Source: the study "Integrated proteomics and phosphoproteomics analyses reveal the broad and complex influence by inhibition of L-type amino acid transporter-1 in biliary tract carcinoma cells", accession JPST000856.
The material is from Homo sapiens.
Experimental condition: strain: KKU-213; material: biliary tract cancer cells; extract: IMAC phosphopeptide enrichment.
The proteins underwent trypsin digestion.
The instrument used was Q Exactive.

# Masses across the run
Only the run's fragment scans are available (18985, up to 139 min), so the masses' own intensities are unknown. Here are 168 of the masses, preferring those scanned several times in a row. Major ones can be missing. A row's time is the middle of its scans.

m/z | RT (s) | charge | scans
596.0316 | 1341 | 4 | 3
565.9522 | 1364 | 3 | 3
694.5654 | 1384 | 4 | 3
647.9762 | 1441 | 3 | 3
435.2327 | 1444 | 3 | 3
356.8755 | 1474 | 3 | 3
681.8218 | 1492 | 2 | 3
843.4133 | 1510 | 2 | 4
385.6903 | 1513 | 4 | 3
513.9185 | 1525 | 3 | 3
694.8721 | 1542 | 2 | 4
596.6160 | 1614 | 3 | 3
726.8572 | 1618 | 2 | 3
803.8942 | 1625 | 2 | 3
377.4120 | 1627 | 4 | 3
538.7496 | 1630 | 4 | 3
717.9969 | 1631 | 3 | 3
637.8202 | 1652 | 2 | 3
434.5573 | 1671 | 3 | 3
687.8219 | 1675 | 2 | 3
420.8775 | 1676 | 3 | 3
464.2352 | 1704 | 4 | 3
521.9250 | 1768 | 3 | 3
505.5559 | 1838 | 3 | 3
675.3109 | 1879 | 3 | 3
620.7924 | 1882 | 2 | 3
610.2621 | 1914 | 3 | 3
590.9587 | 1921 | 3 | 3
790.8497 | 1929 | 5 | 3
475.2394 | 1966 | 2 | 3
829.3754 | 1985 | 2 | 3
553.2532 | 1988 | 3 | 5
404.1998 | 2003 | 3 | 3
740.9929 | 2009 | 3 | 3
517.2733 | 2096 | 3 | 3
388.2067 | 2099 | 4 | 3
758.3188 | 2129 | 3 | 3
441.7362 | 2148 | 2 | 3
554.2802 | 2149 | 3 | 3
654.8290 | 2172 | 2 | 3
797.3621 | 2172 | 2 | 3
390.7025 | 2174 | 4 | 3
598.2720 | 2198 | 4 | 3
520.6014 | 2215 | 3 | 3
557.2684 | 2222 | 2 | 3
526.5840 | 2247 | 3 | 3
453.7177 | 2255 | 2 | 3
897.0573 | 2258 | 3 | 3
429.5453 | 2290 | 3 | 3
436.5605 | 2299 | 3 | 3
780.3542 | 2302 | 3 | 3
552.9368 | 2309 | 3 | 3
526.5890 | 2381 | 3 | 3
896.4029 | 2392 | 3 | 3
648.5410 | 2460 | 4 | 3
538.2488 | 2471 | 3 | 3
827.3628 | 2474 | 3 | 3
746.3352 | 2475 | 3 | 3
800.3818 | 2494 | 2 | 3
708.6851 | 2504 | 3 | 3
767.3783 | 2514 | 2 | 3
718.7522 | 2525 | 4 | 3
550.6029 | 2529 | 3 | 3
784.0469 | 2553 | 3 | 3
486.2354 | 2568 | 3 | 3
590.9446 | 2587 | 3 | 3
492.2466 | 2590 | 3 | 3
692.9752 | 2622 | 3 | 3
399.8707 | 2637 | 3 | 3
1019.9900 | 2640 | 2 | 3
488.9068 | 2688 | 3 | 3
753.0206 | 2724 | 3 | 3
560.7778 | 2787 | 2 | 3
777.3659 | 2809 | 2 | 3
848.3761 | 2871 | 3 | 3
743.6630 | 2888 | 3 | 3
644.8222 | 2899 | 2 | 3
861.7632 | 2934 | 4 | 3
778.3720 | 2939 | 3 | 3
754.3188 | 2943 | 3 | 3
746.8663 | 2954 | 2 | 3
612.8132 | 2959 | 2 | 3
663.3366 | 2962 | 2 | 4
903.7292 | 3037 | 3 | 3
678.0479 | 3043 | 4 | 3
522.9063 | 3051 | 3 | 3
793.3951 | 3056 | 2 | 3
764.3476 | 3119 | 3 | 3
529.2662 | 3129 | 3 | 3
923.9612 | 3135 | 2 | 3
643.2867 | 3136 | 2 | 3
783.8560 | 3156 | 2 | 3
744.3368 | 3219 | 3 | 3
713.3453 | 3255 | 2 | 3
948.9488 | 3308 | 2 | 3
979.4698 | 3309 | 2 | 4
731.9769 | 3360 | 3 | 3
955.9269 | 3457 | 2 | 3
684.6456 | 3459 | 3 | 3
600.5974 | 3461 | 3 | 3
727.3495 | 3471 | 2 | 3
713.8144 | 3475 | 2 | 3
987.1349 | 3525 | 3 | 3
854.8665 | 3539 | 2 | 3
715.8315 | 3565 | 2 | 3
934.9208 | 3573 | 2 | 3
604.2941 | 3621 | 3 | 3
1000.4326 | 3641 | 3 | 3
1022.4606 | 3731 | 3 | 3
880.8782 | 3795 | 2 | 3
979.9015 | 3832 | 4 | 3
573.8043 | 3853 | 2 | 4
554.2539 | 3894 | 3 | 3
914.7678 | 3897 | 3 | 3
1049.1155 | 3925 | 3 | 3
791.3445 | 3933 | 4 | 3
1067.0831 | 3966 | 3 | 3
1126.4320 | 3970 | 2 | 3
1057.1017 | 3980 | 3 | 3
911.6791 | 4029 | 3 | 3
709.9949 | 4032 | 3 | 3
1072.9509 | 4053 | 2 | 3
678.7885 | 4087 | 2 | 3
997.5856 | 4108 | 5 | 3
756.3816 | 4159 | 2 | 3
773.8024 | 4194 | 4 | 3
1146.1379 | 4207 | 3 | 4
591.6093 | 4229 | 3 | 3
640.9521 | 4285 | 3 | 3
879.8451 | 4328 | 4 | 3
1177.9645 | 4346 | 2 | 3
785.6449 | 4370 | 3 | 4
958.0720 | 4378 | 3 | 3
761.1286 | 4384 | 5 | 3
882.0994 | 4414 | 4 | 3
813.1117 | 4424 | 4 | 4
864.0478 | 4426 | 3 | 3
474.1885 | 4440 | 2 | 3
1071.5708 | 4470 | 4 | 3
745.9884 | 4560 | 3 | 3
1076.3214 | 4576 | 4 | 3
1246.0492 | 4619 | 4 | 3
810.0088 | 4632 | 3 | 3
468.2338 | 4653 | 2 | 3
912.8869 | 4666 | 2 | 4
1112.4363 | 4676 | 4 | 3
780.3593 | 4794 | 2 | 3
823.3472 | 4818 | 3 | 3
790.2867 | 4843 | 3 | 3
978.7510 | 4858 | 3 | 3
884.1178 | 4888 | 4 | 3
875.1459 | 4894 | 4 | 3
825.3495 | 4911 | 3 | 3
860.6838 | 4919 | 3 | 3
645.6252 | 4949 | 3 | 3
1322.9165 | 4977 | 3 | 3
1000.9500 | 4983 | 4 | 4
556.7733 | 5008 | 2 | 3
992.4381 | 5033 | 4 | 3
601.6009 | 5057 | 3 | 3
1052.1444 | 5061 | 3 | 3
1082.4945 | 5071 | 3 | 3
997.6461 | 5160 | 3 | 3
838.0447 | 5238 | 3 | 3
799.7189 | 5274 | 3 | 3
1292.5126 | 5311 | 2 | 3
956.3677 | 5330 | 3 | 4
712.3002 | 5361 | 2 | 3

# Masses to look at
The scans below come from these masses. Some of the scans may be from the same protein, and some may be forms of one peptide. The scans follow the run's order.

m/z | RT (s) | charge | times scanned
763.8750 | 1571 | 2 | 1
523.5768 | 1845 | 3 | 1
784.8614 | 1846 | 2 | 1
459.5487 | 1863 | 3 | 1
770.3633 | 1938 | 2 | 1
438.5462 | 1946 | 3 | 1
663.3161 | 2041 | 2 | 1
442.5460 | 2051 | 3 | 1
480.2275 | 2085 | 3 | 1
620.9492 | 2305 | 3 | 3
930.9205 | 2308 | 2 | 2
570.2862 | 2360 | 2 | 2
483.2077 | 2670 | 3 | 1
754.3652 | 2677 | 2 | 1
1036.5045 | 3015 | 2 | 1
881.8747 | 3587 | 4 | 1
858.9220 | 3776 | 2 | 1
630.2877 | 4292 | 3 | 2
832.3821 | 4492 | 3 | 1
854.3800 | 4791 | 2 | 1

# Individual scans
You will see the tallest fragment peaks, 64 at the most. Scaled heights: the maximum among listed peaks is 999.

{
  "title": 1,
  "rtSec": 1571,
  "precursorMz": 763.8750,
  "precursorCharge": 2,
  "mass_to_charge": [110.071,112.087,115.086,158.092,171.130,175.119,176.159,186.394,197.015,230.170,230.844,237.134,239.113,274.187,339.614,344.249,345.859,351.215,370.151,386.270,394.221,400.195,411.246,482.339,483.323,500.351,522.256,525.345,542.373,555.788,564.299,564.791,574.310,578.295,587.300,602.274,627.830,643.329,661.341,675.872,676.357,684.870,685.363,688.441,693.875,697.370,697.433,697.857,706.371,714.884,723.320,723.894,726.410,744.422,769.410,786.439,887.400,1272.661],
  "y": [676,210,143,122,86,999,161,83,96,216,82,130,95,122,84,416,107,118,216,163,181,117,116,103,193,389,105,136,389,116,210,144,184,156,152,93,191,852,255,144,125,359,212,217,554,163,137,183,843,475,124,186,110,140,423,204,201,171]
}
First choice: (tmt)-RREDS(ph)YHVR, confident
Annotated peaks:
y1 175.119
y5-H3PO4 643.329
immonium H 110.071
precursor-H3PO4++ 714.884
b4-NH3 769.410
b2 542.373
whole tag 230.170
immonium R-NH3 112.087
b4 786.439
y7-H3PO4 887.400
b8-H3PO4++ 627.830
y4 574.310
y3-NH3 394.221
b1 386.270
b7-H3PO4++ 578.295
b2-NH3 525.345
int. HV 237.134
y1-NH3 158.092
y2 274.187
int. YHV 400.195
y3 411.246
y8-H3PO4++ 522.256

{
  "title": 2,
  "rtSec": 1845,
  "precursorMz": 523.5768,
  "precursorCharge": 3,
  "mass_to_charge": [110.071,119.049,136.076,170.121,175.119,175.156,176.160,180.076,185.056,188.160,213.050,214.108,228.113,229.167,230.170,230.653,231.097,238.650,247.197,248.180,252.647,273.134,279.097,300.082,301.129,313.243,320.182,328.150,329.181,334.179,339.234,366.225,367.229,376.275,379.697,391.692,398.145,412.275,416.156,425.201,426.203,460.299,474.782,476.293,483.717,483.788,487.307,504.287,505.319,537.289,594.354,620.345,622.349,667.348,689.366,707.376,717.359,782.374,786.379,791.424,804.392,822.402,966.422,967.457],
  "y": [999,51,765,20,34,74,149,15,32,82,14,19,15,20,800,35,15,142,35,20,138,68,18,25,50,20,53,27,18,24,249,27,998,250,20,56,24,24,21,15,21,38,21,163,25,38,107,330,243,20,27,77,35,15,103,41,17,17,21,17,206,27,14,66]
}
First choice: (tmt)-HHYDS(ph)DEK(tmt), confident
Annotated peaks:
immonium H 110.071
b1 367.229
whole tag 230.170
immonium Y 136.076
b2 504.287
y1 376.275
a1 339.234
y2 505.319
y5-H3PO4 804.392
a2 476.293
b2++ 252.647
y2-H2O 487.307
y4-H3PO4 689.366
y3 620.345
int. HY-CO 273.134
y6-H3PO4 967.457
b4++ 391.692
int. HY 301.129
b6-H3PO4++ 483.717
b3++ 334.179
int. HYD 416.156
b5-H3PO4++ 426.203
int. YD 279.097
b4 782.374
b3 667.348
b6-H3PO4 966.422

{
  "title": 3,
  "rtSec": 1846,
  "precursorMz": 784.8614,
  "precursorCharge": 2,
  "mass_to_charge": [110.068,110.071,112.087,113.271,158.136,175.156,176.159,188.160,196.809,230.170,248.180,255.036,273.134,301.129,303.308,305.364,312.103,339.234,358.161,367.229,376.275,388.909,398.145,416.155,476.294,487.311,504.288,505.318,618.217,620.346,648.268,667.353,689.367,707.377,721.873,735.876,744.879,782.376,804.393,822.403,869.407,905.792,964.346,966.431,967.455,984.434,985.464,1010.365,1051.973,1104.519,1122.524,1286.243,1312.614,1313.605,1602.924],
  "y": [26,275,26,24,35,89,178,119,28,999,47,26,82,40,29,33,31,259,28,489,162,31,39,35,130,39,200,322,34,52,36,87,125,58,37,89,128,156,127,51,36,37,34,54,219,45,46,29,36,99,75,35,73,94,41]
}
The same neutral mass as scan 2, at another charge and at about the same time. The peaks in common include scan 2's b1, b2, b3, b4, y1, y2 and y3.
First choice: (tmt)-HHYDS(ph)DEK(tmt), confident
Annotated peaks:
whole tag 230.170
b1 367.229
y2 505.318
immonium H 110.071
a1 339.234
y6-H3PO4 967.455
b2 504.288
y1 376.275
b4 782.376
a2 476.294
y5-H3PO4 804.393
y4-H3PO4 689.367
y7-H3PO4 1104.519
precursor-H3PO4++ 735.876
b3 667.353
int. HY-CO 273.134
b6-H3PO4 966.431
y3 620.346
int. HY 301.129
y2-H2O 487.311
int. HYD 416.155

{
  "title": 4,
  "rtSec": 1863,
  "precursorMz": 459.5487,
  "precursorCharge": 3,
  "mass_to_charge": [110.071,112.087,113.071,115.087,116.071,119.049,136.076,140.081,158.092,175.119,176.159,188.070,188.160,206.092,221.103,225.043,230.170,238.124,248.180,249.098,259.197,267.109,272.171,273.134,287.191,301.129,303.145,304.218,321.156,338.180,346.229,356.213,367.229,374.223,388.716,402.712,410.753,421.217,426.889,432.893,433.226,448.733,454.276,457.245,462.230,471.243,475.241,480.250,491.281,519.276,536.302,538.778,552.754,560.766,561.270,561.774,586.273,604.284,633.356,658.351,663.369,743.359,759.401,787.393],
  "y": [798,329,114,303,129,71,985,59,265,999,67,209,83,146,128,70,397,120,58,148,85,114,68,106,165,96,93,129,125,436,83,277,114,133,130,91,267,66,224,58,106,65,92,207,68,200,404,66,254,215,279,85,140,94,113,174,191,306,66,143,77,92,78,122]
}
First choice: (tmt)-GS(ph)YREHYR, confident
Annotated peaks:
y1 175.119
immonium Y 136.076
immonium H 110.071
y2 338.180
y3 475.241
whole tag 230.170
immonium R-NH3 112.087
y4 604.284
b2-H3PO4 356.213
y1-NH3 158.092
precursor-H3PO4+++ 426.889
b3-H3PO4 519.276
b6-H3PO4++ 471.243
y4-H2O 586.273
b1 287.191
int. EH-H2O 249.098
y2-NH3 321.156
y3++ 238.124
int. EH 267.109
int. HY-CO 273.134
int. HY 301.129
y5-NH3 743.359
b5-H3PO4++ 402.712
a1 259.197
y6++ 462.230

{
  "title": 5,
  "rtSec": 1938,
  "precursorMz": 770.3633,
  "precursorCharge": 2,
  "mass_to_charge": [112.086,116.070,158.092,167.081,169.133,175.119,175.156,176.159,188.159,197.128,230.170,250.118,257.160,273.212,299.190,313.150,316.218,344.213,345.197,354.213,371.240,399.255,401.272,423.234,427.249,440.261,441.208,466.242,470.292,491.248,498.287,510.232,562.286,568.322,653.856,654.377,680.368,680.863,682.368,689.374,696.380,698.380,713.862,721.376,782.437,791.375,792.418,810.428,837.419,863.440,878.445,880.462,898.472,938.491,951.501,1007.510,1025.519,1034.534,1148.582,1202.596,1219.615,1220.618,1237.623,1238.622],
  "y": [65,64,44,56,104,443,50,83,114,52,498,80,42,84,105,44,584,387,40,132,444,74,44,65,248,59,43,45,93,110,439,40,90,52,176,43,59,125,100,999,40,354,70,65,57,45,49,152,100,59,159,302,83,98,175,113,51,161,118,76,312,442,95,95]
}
First choice: (tmt)-NM(ox)APSQQS(ph)PVR, confident
Annotated peaks:
a1 316.218
whole tag 230.170
y3 371.240
y1 175.119
b3-CH4SO 498.287
b1 344.213
y8-H3PO4 880.462
b2-CH4SO 427.249
y9-H3PO4 951.501
b6-CH4SO 810.428
y3-NH3 354.213
b2 491.248
b5-CH4SO 682.368
b7-CH4SO 938.491
b3 562.286
immonium R-NH3 112.086
precursor-H3PO4++ 721.376
y4-H3PO4 440.261
y5-H3PO4 568.322
y1-NH3 158.092
int. PSQ 313.150
int. PSQQ 441.208
y2-NH3 257.160
y6-H3PO4 696.380

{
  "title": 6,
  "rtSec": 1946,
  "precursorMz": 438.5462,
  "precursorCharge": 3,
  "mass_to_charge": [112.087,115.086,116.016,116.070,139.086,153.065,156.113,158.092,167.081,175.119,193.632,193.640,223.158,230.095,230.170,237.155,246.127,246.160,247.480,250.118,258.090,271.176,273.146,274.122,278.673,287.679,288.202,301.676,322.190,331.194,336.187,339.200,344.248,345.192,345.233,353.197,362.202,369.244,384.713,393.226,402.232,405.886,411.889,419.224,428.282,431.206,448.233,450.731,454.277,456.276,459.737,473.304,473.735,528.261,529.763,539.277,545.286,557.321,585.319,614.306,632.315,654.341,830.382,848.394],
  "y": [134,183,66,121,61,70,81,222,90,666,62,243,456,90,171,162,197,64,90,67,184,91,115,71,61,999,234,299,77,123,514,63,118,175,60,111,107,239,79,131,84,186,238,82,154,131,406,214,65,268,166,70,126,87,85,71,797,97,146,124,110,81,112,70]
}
First choice: (tmt)-RSES(ph)PC(cam)LR, confident
Annotated peaks:
y4 545.286
y1 175.119
b4-H3PO4++ 336.187
y3 448.233
b3++ 301.676
b2-NH3 456.276
b1++ 193.640
y2 288.202
y1-NH3 158.092
int. C(cam)L-CO 246.127
precursor-H3PO4+++ 405.886
int. PC(cam) 258.090
whole tag 230.170
b2++ 237.155
b3-NH3 585.319
immonium R-NH3 112.087
y3-NH3 431.206
y5-H3PO4 614.306
y4++ 273.146
y7-H3PO4 830.382
y2-NH3 271.176
int. PC(cam)-CO 230.095
y4-NH3 528.261
b5-H3PO4++ 384.713
int. C(cam)L 274.122
b2 473.304

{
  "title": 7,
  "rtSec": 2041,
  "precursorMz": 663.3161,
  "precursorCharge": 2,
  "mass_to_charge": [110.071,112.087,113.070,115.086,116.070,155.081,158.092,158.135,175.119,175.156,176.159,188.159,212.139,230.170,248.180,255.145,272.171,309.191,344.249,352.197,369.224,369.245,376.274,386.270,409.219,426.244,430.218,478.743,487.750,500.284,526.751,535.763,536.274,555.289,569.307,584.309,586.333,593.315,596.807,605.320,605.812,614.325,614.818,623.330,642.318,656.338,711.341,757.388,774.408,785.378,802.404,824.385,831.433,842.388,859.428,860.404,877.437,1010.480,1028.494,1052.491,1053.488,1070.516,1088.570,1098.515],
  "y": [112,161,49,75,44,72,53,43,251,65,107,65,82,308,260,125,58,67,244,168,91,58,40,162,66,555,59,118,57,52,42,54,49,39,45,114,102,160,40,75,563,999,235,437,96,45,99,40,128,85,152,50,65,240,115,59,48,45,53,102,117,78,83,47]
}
First choice: (tmt)-RMS(ph)SEGPPR, probable
Annotated peaks:
precursor-H3PO4++ 614.325
y4 426.244
whole tag 230.170
y1 175.119
y8-H3PO4 842.388
y3-NH3 352.197
b1 386.270
immonium R-NH3 112.087
b5-H3PO4 802.404
y2-NH3 255.145
b7-H3PO4++ 478.743
b6-H3PO4 859.428
b3-H3PO4 586.333
y7-H3PO4 711.341
y6 642.318
y3 369.224
int. GP 155.081
y4-NH3 409.219
b6-H3PO4++ 430.218
y2 272.171
y1-NH3 158.092
b2-NH3 500.284
y5 555.289

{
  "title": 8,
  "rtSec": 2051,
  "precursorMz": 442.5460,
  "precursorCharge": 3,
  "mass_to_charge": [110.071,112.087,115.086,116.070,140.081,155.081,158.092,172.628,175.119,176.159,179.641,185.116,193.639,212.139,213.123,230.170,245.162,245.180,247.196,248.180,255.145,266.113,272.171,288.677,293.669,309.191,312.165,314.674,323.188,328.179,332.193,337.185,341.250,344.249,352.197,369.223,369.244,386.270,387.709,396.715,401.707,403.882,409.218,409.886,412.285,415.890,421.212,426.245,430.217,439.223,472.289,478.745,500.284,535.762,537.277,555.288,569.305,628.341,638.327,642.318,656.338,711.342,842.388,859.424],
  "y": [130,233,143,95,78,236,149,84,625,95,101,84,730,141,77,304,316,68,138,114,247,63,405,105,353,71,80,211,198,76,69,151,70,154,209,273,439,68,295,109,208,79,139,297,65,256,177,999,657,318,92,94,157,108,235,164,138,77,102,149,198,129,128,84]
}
The same neutral mass as scan 7, at another charge and at about the same time. The peaks in common include that scan's b1, y1, y2, y3, y4, y5 and y6.
First choice: (tmt)-RMS(ph)SEGPPR, confident
Annotated peaks:
y4 426.245
b1++ 193.639
b6-H3PO4++ 430.217
y1 175.119
y2 272.171
b3-H3PO4++ 293.669
whole tag 230.170
precursor-H3PO4+++ 409.886
y3 369.223
y2-NH3 255.145
int. GP 155.081
y5-H2O 537.277
immonium R-NH3 112.087
y3-NH3 352.197
b5-H3PO4++ 401.707
y5 555.288
b2-NH3 500.284
b4-H3PO4++ 337.185
y1-NH3 158.092
y6 642.318
y4-NH3 409.218
y7-H3PO4 711.342
y8-H3PO4 842.388
b7-H3PO4++ 478.745
b6-H3PO4 859.424
y3++ 185.116
b1 386.270

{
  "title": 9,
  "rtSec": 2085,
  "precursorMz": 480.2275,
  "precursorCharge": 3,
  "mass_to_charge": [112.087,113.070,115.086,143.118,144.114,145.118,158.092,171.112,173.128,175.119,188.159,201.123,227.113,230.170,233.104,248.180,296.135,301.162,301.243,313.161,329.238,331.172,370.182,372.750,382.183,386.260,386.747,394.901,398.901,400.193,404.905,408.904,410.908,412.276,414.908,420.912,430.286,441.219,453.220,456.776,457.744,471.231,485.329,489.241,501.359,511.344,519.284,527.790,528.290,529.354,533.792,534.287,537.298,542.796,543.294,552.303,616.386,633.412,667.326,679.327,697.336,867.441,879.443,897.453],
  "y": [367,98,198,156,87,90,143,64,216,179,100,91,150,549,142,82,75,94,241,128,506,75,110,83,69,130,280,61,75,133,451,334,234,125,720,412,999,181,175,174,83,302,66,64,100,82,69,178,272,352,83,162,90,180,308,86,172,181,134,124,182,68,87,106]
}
First choice: (tmt)-VTVSRAS(ph)SS(ph)R, possible; or (tmt)-VTVSRAS(ph)S(ph)SR, unlikely
Annotated peaks, assuming the first:
b2 430.286
whole tag 230.170
b1 329.238
immonium R-NH3 112.087
b3 529.354
b5++ 386.747
a1 301.243
y1 175.119
b7-H3PO4++ 456.776
b4 616.386
y1-NH3 158.092
b2-H2O 412.276
a3 501.359
b3-H2O 511.344
y3-H3PO4 331.172

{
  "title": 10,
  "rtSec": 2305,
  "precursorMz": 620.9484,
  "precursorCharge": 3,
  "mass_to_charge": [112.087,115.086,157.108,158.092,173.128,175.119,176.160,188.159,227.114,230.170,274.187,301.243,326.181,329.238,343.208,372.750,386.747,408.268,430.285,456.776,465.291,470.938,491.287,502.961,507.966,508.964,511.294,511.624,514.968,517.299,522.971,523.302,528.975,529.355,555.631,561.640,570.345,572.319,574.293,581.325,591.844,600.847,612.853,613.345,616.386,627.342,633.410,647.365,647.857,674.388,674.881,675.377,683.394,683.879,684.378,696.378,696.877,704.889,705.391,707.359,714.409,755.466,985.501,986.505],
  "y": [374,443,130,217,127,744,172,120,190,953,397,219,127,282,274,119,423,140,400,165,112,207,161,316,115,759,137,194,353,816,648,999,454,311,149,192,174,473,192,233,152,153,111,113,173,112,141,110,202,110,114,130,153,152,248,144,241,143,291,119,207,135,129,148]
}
First choice: (tmt)-VTVSRAS(ph)S(ph)SRS(ph)VR, possible; or (tmt)-VTVSRAS(ph)SS(ph)RS(ph)VR, possible; or (tmt)-VTVSRASS(ph)S(ph)RS(ph)VR, unlikely
Annotated peaks, assuming the first:
whole tag 230.170
y1 175.119
b5++ 386.747
b2 430.285
y2 274.187
immonium R-NH3 112.087
b3 529.355
b1 329.238
y3-H3PO4 343.208
a1 301.243
y1-NH3 158.092
b4 616.386
b7-H3PO4++ 456.776
b5-NH3 755.466
y1-H2O 157.108

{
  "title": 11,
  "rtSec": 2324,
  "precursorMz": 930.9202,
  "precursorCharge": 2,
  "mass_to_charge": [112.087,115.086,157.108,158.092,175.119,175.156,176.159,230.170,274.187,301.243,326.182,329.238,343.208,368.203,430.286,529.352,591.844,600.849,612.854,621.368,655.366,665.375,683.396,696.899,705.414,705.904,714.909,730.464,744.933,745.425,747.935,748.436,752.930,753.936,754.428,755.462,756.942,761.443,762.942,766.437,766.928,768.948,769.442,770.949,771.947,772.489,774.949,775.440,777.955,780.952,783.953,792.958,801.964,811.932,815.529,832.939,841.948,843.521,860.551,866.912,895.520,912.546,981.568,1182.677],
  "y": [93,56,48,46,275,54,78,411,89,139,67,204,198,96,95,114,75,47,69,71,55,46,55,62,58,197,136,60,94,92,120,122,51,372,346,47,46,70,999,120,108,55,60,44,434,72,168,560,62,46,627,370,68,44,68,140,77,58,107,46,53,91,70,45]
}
First choice: (tmt)-VTVSRAS(ph)S(ph)SRS(ph)VR, unlikely; or (tmt)-VTVSRAS(ph)SS(ph)RS(ph)VR, unlikely; or (tmt)-VTVSRASS(ph)S(ph)RS(ph)VR, unlikely; or (tmt)-VTVSRAS(ph)S(ph)S(ph)RSVR, unlikely
Annotated peaks, assuming the first:
whole tag 230.170
y1 175.119
b1 329.238
y3-H3PO4 343.208
a1 301.243
b3 529.352
b2 430.286
immonium R-NH3 112.087
b7-H3PO4 912.546
y2 274.187
b5 772.489
a6 815.529
b6 843.521
y1-H2O 157.108
b5-NH3 755.462
y1-NH3 158.092

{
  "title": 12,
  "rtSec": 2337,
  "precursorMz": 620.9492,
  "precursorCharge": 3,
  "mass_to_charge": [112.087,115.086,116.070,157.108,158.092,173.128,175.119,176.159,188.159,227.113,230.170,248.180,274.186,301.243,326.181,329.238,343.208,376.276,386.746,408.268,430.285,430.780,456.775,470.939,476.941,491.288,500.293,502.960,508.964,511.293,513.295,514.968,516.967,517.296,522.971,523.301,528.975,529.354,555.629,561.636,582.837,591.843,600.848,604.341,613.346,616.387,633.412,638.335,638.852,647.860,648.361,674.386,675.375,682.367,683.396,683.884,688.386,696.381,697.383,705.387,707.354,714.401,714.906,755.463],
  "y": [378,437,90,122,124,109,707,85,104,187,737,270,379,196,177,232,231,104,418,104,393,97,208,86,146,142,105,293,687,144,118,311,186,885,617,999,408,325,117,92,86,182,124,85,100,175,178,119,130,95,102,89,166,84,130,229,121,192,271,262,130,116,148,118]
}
First choice: (tmt)-VTVSRAS(ph)SS(ph)RS(ph)VR, possible; or (tmt)-VTVSRAS(ph)S(ph)SRS(ph)VR, unlikely; or (tmt)-VTVSRASS(ph)S(ph)RS(ph)VR, unlikely; or (tmt)-VTVSRAS(ph)S(ph)S(ph)RSVR, unlikely
Annotated peaks, assuming the first:
whole tag 230.170
y1 175.119
b5++ 386.746
b2 430.285
y2 274.186
immonium R-NH3 112.087
b3 529.354
b1 329.238
y3-H3PO4 343.208
b7-H3PO4++ 456.775
a1 301.243
b4 616.387
y1-NH3 158.092
y1-H2O 157.108
b5-NH3 755.463
b8-H3PO4++ 500.293

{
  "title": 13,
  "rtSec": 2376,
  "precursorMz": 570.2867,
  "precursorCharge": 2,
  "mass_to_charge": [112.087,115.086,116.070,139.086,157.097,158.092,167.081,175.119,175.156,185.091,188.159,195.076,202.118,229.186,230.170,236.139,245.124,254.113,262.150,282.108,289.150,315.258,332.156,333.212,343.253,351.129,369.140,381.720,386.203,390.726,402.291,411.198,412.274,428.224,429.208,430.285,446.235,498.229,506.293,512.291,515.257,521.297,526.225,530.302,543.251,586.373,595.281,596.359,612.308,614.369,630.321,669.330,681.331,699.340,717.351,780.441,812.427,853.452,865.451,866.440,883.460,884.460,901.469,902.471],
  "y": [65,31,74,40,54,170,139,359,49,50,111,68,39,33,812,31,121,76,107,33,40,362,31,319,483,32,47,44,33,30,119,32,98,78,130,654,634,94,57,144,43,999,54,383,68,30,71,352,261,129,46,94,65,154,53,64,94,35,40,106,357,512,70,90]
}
First choice: (tmt)-LSPS(ph)PSSR, confident
Annotated peaks:
precursor-H3PO4++ 521.297
whole tag 230.170
b2 430.285
y4 446.235
b1 343.253
a1 315.258
y1 175.119
b4-H3PO4 596.359
y6-H3PO4 612.308
y1-NH3 158.092
y7-H3PO4 699.340
int. SP-H2O 167.081
y4-NH3 429.208
y2-NH3 245.124
a2 402.291
y2 262.150
b2-H2O 412.274
y4-H2O 428.224
immonium R-NH3 112.087
b6-H3PO4 780.441
int. SP-CO 157.097
int. SP 185.091
y5-H3PO4 515.257
y3-NH3 332.156

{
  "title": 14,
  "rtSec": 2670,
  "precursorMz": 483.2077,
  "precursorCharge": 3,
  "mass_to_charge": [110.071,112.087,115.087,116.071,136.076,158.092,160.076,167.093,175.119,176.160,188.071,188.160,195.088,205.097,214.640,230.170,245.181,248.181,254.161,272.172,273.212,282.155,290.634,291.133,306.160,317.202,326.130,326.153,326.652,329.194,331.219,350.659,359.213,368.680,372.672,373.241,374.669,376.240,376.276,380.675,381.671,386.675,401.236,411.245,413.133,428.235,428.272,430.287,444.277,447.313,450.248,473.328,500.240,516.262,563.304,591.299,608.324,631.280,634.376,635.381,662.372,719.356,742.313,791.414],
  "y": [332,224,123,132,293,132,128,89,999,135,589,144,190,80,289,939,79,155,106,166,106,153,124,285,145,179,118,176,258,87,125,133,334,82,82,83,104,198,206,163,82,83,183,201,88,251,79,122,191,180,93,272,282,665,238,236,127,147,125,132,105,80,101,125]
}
First choice: (tmt)-ES(ph)YQMGHMR, confident
Annotated peaks:
y1 175.119
whole tag 230.170
b1 359.213
immonium H 110.071
immonium Y 136.076
y4 500.240
b2-H3PO4 428.235
b3-H3PO4 591.299
immonium R-NH3 112.087
y5 631.280
y2 306.160
y1-NH3 158.092
a1 331.219
int. MGH 326.130
y6-NH3 742.313
b4-H3PO4 719.356

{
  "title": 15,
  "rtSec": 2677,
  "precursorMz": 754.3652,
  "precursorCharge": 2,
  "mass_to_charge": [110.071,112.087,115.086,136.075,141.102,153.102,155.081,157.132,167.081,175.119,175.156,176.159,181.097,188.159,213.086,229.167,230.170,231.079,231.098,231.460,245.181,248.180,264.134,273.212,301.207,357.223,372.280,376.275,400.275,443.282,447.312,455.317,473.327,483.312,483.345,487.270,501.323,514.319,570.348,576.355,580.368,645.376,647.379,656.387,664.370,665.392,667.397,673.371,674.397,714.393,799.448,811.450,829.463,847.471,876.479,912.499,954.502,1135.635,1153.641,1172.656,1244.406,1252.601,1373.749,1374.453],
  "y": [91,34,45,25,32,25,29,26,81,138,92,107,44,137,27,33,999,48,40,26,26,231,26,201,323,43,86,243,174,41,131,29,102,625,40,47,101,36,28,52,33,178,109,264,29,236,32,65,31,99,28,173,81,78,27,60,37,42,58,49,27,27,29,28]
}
First choice: (tmt)-AVT(ph)PSS(ph)EAK(tmt), probable
Annotated peaks:
whole tag 230.170
b3-H3PO4 483.312
b1 301.207
y1 376.275
a1 273.212
y4-H3PO4 645.376
b2 400.275
y2 447.312
a2 372.280
y6-H3PO4 829.463
y3 576.355
b4-H3PO4 580.368
b5-H3PO4 667.397

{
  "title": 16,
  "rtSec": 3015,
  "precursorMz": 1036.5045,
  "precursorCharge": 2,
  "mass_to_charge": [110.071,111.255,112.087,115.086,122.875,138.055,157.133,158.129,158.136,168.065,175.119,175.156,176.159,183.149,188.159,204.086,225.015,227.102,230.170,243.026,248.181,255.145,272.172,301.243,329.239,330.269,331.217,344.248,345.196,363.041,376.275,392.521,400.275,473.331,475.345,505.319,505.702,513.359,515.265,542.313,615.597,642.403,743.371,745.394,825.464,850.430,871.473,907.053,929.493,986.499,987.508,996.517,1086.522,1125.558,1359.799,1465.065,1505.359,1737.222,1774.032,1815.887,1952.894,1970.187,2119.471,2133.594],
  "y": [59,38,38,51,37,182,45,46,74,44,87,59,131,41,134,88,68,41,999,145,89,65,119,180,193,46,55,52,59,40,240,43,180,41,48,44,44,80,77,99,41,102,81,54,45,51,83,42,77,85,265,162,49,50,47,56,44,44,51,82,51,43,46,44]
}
First choice: (tmt)-VALENDDRS(ph)EEEK(tmt), confident
Annotated peaks:
whole tag 230.170
precursor-H3PO4++ 987.508
y1 376.275
b1 329.239
a1 301.243
b2 400.275
b4 642.403
b7 986.499
b6 871.473
b3 513.359
y4-H2O 745.394
y2 505.319
immonium R-NH3 112.087

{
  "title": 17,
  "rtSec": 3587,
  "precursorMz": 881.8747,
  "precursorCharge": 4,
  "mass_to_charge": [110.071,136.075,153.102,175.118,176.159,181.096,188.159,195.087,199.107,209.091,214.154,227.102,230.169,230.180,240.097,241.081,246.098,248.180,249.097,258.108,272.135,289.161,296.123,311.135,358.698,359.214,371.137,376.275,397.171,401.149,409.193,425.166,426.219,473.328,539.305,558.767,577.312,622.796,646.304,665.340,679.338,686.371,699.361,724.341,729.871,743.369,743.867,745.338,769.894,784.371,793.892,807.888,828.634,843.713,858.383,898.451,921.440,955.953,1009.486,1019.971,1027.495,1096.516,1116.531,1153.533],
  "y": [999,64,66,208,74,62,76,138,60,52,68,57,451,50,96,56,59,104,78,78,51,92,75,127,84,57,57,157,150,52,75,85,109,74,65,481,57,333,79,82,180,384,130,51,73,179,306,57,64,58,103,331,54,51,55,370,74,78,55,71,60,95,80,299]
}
First choice: (tmt)-ENSRPMGDQIQEPES(ph)EHGS(ph)EPDFLHNR, confident
Annotated peaks:
immonium H 110.071
b8++ 558.767
whole tag 230.169
y5 686.371
y7 898.451
b9++ 622.796
b12++ 807.888
b11++ isotope 743.867
y10-H3PO4 1153.533
y1 175.118
b10++ 679.338
b11++ 743.369
int. HG 195.087
b4-NH3 699.361
y3 426.219
int. QE-H2O 240.097
y9-H3PO4 1096.516
y2 289.161
b4++ 358.698
b8 1116.531
int. QE 258.108
y3-NH3 409.193
b16-H3PO4++ 1019.971
y4 539.305
y8 1027.495
int. EP-CO 199.107
y6-NH3 784.371
b1 359.214
int. EP 227.102
y8-H2O 1009.486
int. EP-H2O 209.091
int. PMGD 401.149
y2-NH3 272.135
int. PDFLHN 724.341

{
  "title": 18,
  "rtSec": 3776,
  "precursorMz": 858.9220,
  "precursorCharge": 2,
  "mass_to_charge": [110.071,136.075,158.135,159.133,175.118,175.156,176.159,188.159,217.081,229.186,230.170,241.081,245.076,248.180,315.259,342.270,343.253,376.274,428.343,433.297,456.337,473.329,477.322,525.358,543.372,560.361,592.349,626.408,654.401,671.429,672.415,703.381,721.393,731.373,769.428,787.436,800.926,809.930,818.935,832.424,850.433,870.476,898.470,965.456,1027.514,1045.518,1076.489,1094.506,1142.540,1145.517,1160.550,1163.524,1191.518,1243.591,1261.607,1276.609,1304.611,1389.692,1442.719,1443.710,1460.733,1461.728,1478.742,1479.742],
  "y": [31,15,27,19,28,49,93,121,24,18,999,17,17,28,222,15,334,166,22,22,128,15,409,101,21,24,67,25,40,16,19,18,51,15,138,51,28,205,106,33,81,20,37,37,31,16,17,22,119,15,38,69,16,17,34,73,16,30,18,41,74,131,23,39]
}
First choice: (tmt)-LLS(ph)EDEEDTK(tmt), confident
Annotated peaks:
whole tag 230.170
y2 477.322
b1 343.253
a1 315.259
precursor-H3PO4++ 809.930
y1 376.274
b5-H3PO4 769.428
b2 456.337
b8-H3PO4 1142.540
b3-H3PO4 525.358
y5 850.433
y9-H3PO4 1276.609
y8-H3PO4 1163.524
y3 592.349
y4 721.393
b4-H3PO4 654.401
y6 965.456
b6-H3PO4 898.470
y5-H2O 832.424
b7-H3PO4 1027.514
int. DT 217.081
y7 1094.506
a2 428.343
y4-H2O 703.381
int. ED 245.076
b9-H3PO4 1243.591
y7-H2O 1076.489

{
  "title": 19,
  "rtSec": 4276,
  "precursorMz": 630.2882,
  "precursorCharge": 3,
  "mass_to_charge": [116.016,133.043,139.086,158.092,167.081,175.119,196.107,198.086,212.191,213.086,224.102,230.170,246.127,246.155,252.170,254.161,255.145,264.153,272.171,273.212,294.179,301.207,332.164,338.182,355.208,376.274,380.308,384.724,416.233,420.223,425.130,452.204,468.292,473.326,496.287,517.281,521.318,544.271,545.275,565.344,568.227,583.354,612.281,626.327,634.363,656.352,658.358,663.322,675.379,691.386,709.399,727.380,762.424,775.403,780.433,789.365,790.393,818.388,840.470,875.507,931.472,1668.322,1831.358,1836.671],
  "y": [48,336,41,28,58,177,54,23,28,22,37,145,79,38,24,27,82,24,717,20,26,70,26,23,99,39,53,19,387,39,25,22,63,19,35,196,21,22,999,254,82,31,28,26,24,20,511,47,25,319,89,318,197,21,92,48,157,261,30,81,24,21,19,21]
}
First choice: (tmt)-ADEIC(cam)IAGS(ph)PLT(ph)PR, confident
Annotated peaks:
b3 545.275
y2 272.171
b4 658.358
b2 416.233
immonium C(cam) 133.043
b5 818.388
y5-H3PO4 565.344
a3 517.281
y1 175.119
a5 790.393
whole tag 230.170
y3-H3PO4 355.208
y2-NH3 255.145
b1 301.207
y4-H3PO4 468.292
y7-H3PO4 789.365
y5 663.322
y1-NH3 158.092
y2-H2O 254.161
y5++ 332.164
b6 931.472
a1 273.212

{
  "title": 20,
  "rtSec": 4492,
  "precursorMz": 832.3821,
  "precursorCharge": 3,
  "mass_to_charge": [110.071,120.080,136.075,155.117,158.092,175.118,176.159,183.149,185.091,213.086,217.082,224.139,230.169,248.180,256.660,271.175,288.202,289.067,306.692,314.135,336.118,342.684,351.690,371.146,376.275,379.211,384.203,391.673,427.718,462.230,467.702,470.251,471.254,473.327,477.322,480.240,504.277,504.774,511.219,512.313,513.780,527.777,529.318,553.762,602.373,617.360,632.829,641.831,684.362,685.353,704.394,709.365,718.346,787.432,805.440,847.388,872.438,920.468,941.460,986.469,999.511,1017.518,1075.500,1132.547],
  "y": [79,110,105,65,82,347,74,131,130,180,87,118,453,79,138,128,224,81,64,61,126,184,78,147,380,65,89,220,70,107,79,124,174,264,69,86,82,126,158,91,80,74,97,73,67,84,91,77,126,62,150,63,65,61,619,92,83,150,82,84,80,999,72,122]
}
First choice: (tmt)-RGS(ph)GDTSS(ph)LIDPDTSLSELR, probable; or (tmt)-RGS(ph)GDTS(ph)SLIDPDTSLSELR, unlikely; or (tmt)-RGS(ph)GDT(ph)SSLIDPDTSLSELR, unlikely
Annotated peaks, assuming the first:
y9 1017.518
y7 805.440
whole tag 230.169
y1 175.118
y2 288.202
b5++ 391.673
b5-H3PO4++ 342.684
int. DP 213.086
y6 704.394
y8 920.468
b3-H3PO4++ 256.660
int. DP-CO 185.091
y2-NH3 271.175
b5-H3PO4 684.362
y10 1132.547
b14-H3PO4++ 847.388
b3-H3PO4 512.313
int. DT 217.082
y5 617.360
b7-H3PO4 872.438
y1-NH3 158.092
y4 504.277
y9-H2O 999.511
int. PDT 314.135
y7-H2O 787.432

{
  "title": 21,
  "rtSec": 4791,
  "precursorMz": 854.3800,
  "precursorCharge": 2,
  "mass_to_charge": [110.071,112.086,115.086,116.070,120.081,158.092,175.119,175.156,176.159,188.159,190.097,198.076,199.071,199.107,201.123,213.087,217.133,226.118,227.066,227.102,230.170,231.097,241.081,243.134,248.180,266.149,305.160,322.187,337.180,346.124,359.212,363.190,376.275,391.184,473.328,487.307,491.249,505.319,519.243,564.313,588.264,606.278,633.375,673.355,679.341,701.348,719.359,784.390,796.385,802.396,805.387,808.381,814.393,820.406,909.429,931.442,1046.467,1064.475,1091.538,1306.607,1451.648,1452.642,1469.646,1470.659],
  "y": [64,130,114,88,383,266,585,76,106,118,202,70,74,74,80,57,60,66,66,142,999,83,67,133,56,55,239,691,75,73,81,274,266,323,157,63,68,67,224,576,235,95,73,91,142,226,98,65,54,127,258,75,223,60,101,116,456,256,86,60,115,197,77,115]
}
First choice: (tmt)-C(cam)Q(deam)S(ph)LTEDLEFR, probable
Annotated peaks:
whole tag 230.170
y2 322.187
y1 175.119
y4 564.313
b7-H3PO4 1046.467
immonium F 120.081
y1-NH3 158.092
precursor-H3PO4++ 805.387
y2-NH3 305.160
b3-H3PO4 588.264
b4-H3PO4 701.348
b2 519.243
y5 679.341
int. LE 243.134
immonium R-NH3 112.086
b5-H3PO4 802.396
b6-H3PO4 931.442
y7 909.429
y9-H3PO4 1091.538
int. TE 231.097
y6 808.381
int. TED 346.124
a2 491.249
int. TE-H2O 213.087

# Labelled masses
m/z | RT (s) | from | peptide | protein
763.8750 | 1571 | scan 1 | (tmt)-RREDS(ph)YHVR | CLK2
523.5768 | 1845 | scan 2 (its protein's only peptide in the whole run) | (tmt)-HHYDS(ph)DEK(tmt) | DDX50 (rests on one peptide)
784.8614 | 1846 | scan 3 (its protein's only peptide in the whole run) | (tmt)-HHYDS(ph)DEK(tmt) | DDX50 (rests on one peptide)
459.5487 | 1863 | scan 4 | (tmt)-GS(ph)YREHYR | CLK2
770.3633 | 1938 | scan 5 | (tmt)-NM(ox)APSQQS(ph)PVR | ABI2
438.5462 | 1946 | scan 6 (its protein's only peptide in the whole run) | (tmt)-RSES(ph)PC(cam)LR | SATB2 (rests on one peptide)
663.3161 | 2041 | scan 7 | (tmt)-RMS(ph)SEGPPR | ATXN2
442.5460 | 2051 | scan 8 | (tmt)-RMS(ph)SEGPPR | ATXN2
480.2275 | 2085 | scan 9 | (tmt)-VTVSRAS(ph)SS(ph)R (site uncertain) | LMNB1
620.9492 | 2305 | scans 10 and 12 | (tmt)-VTVSRAS(ph)S(ph)SRS(ph)VR (site uncertain) | LMNB1
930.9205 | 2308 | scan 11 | (tmt)-VTVSRAS(ph)S(ph)SRS(ph)VR (site uncertain) | LMNB1
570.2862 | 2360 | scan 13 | (tmt)-LSPS(ph)PSSR | LMNB1 (or a close relative)
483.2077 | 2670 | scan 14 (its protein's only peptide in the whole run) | (tmt)-ES(ph)YQMGHMR | ADAM10 (rests on one peptide)
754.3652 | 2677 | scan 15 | (tmt)-AVT(ph)PSS(ph)EAK(tmt) | ATXN2
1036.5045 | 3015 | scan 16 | (tmt)-VALENDDRS(ph)EEEK(tmt) | ATXN2
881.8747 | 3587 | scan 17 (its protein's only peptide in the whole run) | (tmt)-ENSRPMGDQIQEPES(ph)EHGS(ph)EPDFLHNR | STAG1 (rests on one peptide)
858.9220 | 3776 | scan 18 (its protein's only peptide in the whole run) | (tmt)-LLS(ph)EDEEDTK(tmt) | EIF3CL (or a close relative) (rests on one peptide)
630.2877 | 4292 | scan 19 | (tmt)-ADEIC(cam)IAGS(ph)PLT(ph)PR | RBL2
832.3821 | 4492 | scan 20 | (tmt)-RGS(ph)GDTSS(ph)LIDPDTSLSELR (site uncertain) | LRRFIP2
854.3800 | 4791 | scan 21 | (tmt)-C(cam)Q(deam)S(ph)LTEDLEFR | LMNB1

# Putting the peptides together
- Scans 1 and 4: 2 peptides of Dual specificity protein kinase CLK2 (CLK2, P49760). These scans cover residues 16-23 and 46-54 of its 499 residues.
- Scans 7, 8, 15 and 16: 3 peptides of Ataxin-2 (ATXN2, Q99700). These scans cover residues 458-470, 614-622 and 739-747 of its 1313 residues.
- Scans 9, 10, 11, 12, 13 and 21: 4 peptides of Lamin-B1 (LMNB1, P20700). These scans cover residues 198-208 and 390-410 of its 586 residues. 1 of the peptides could also come from a close relative.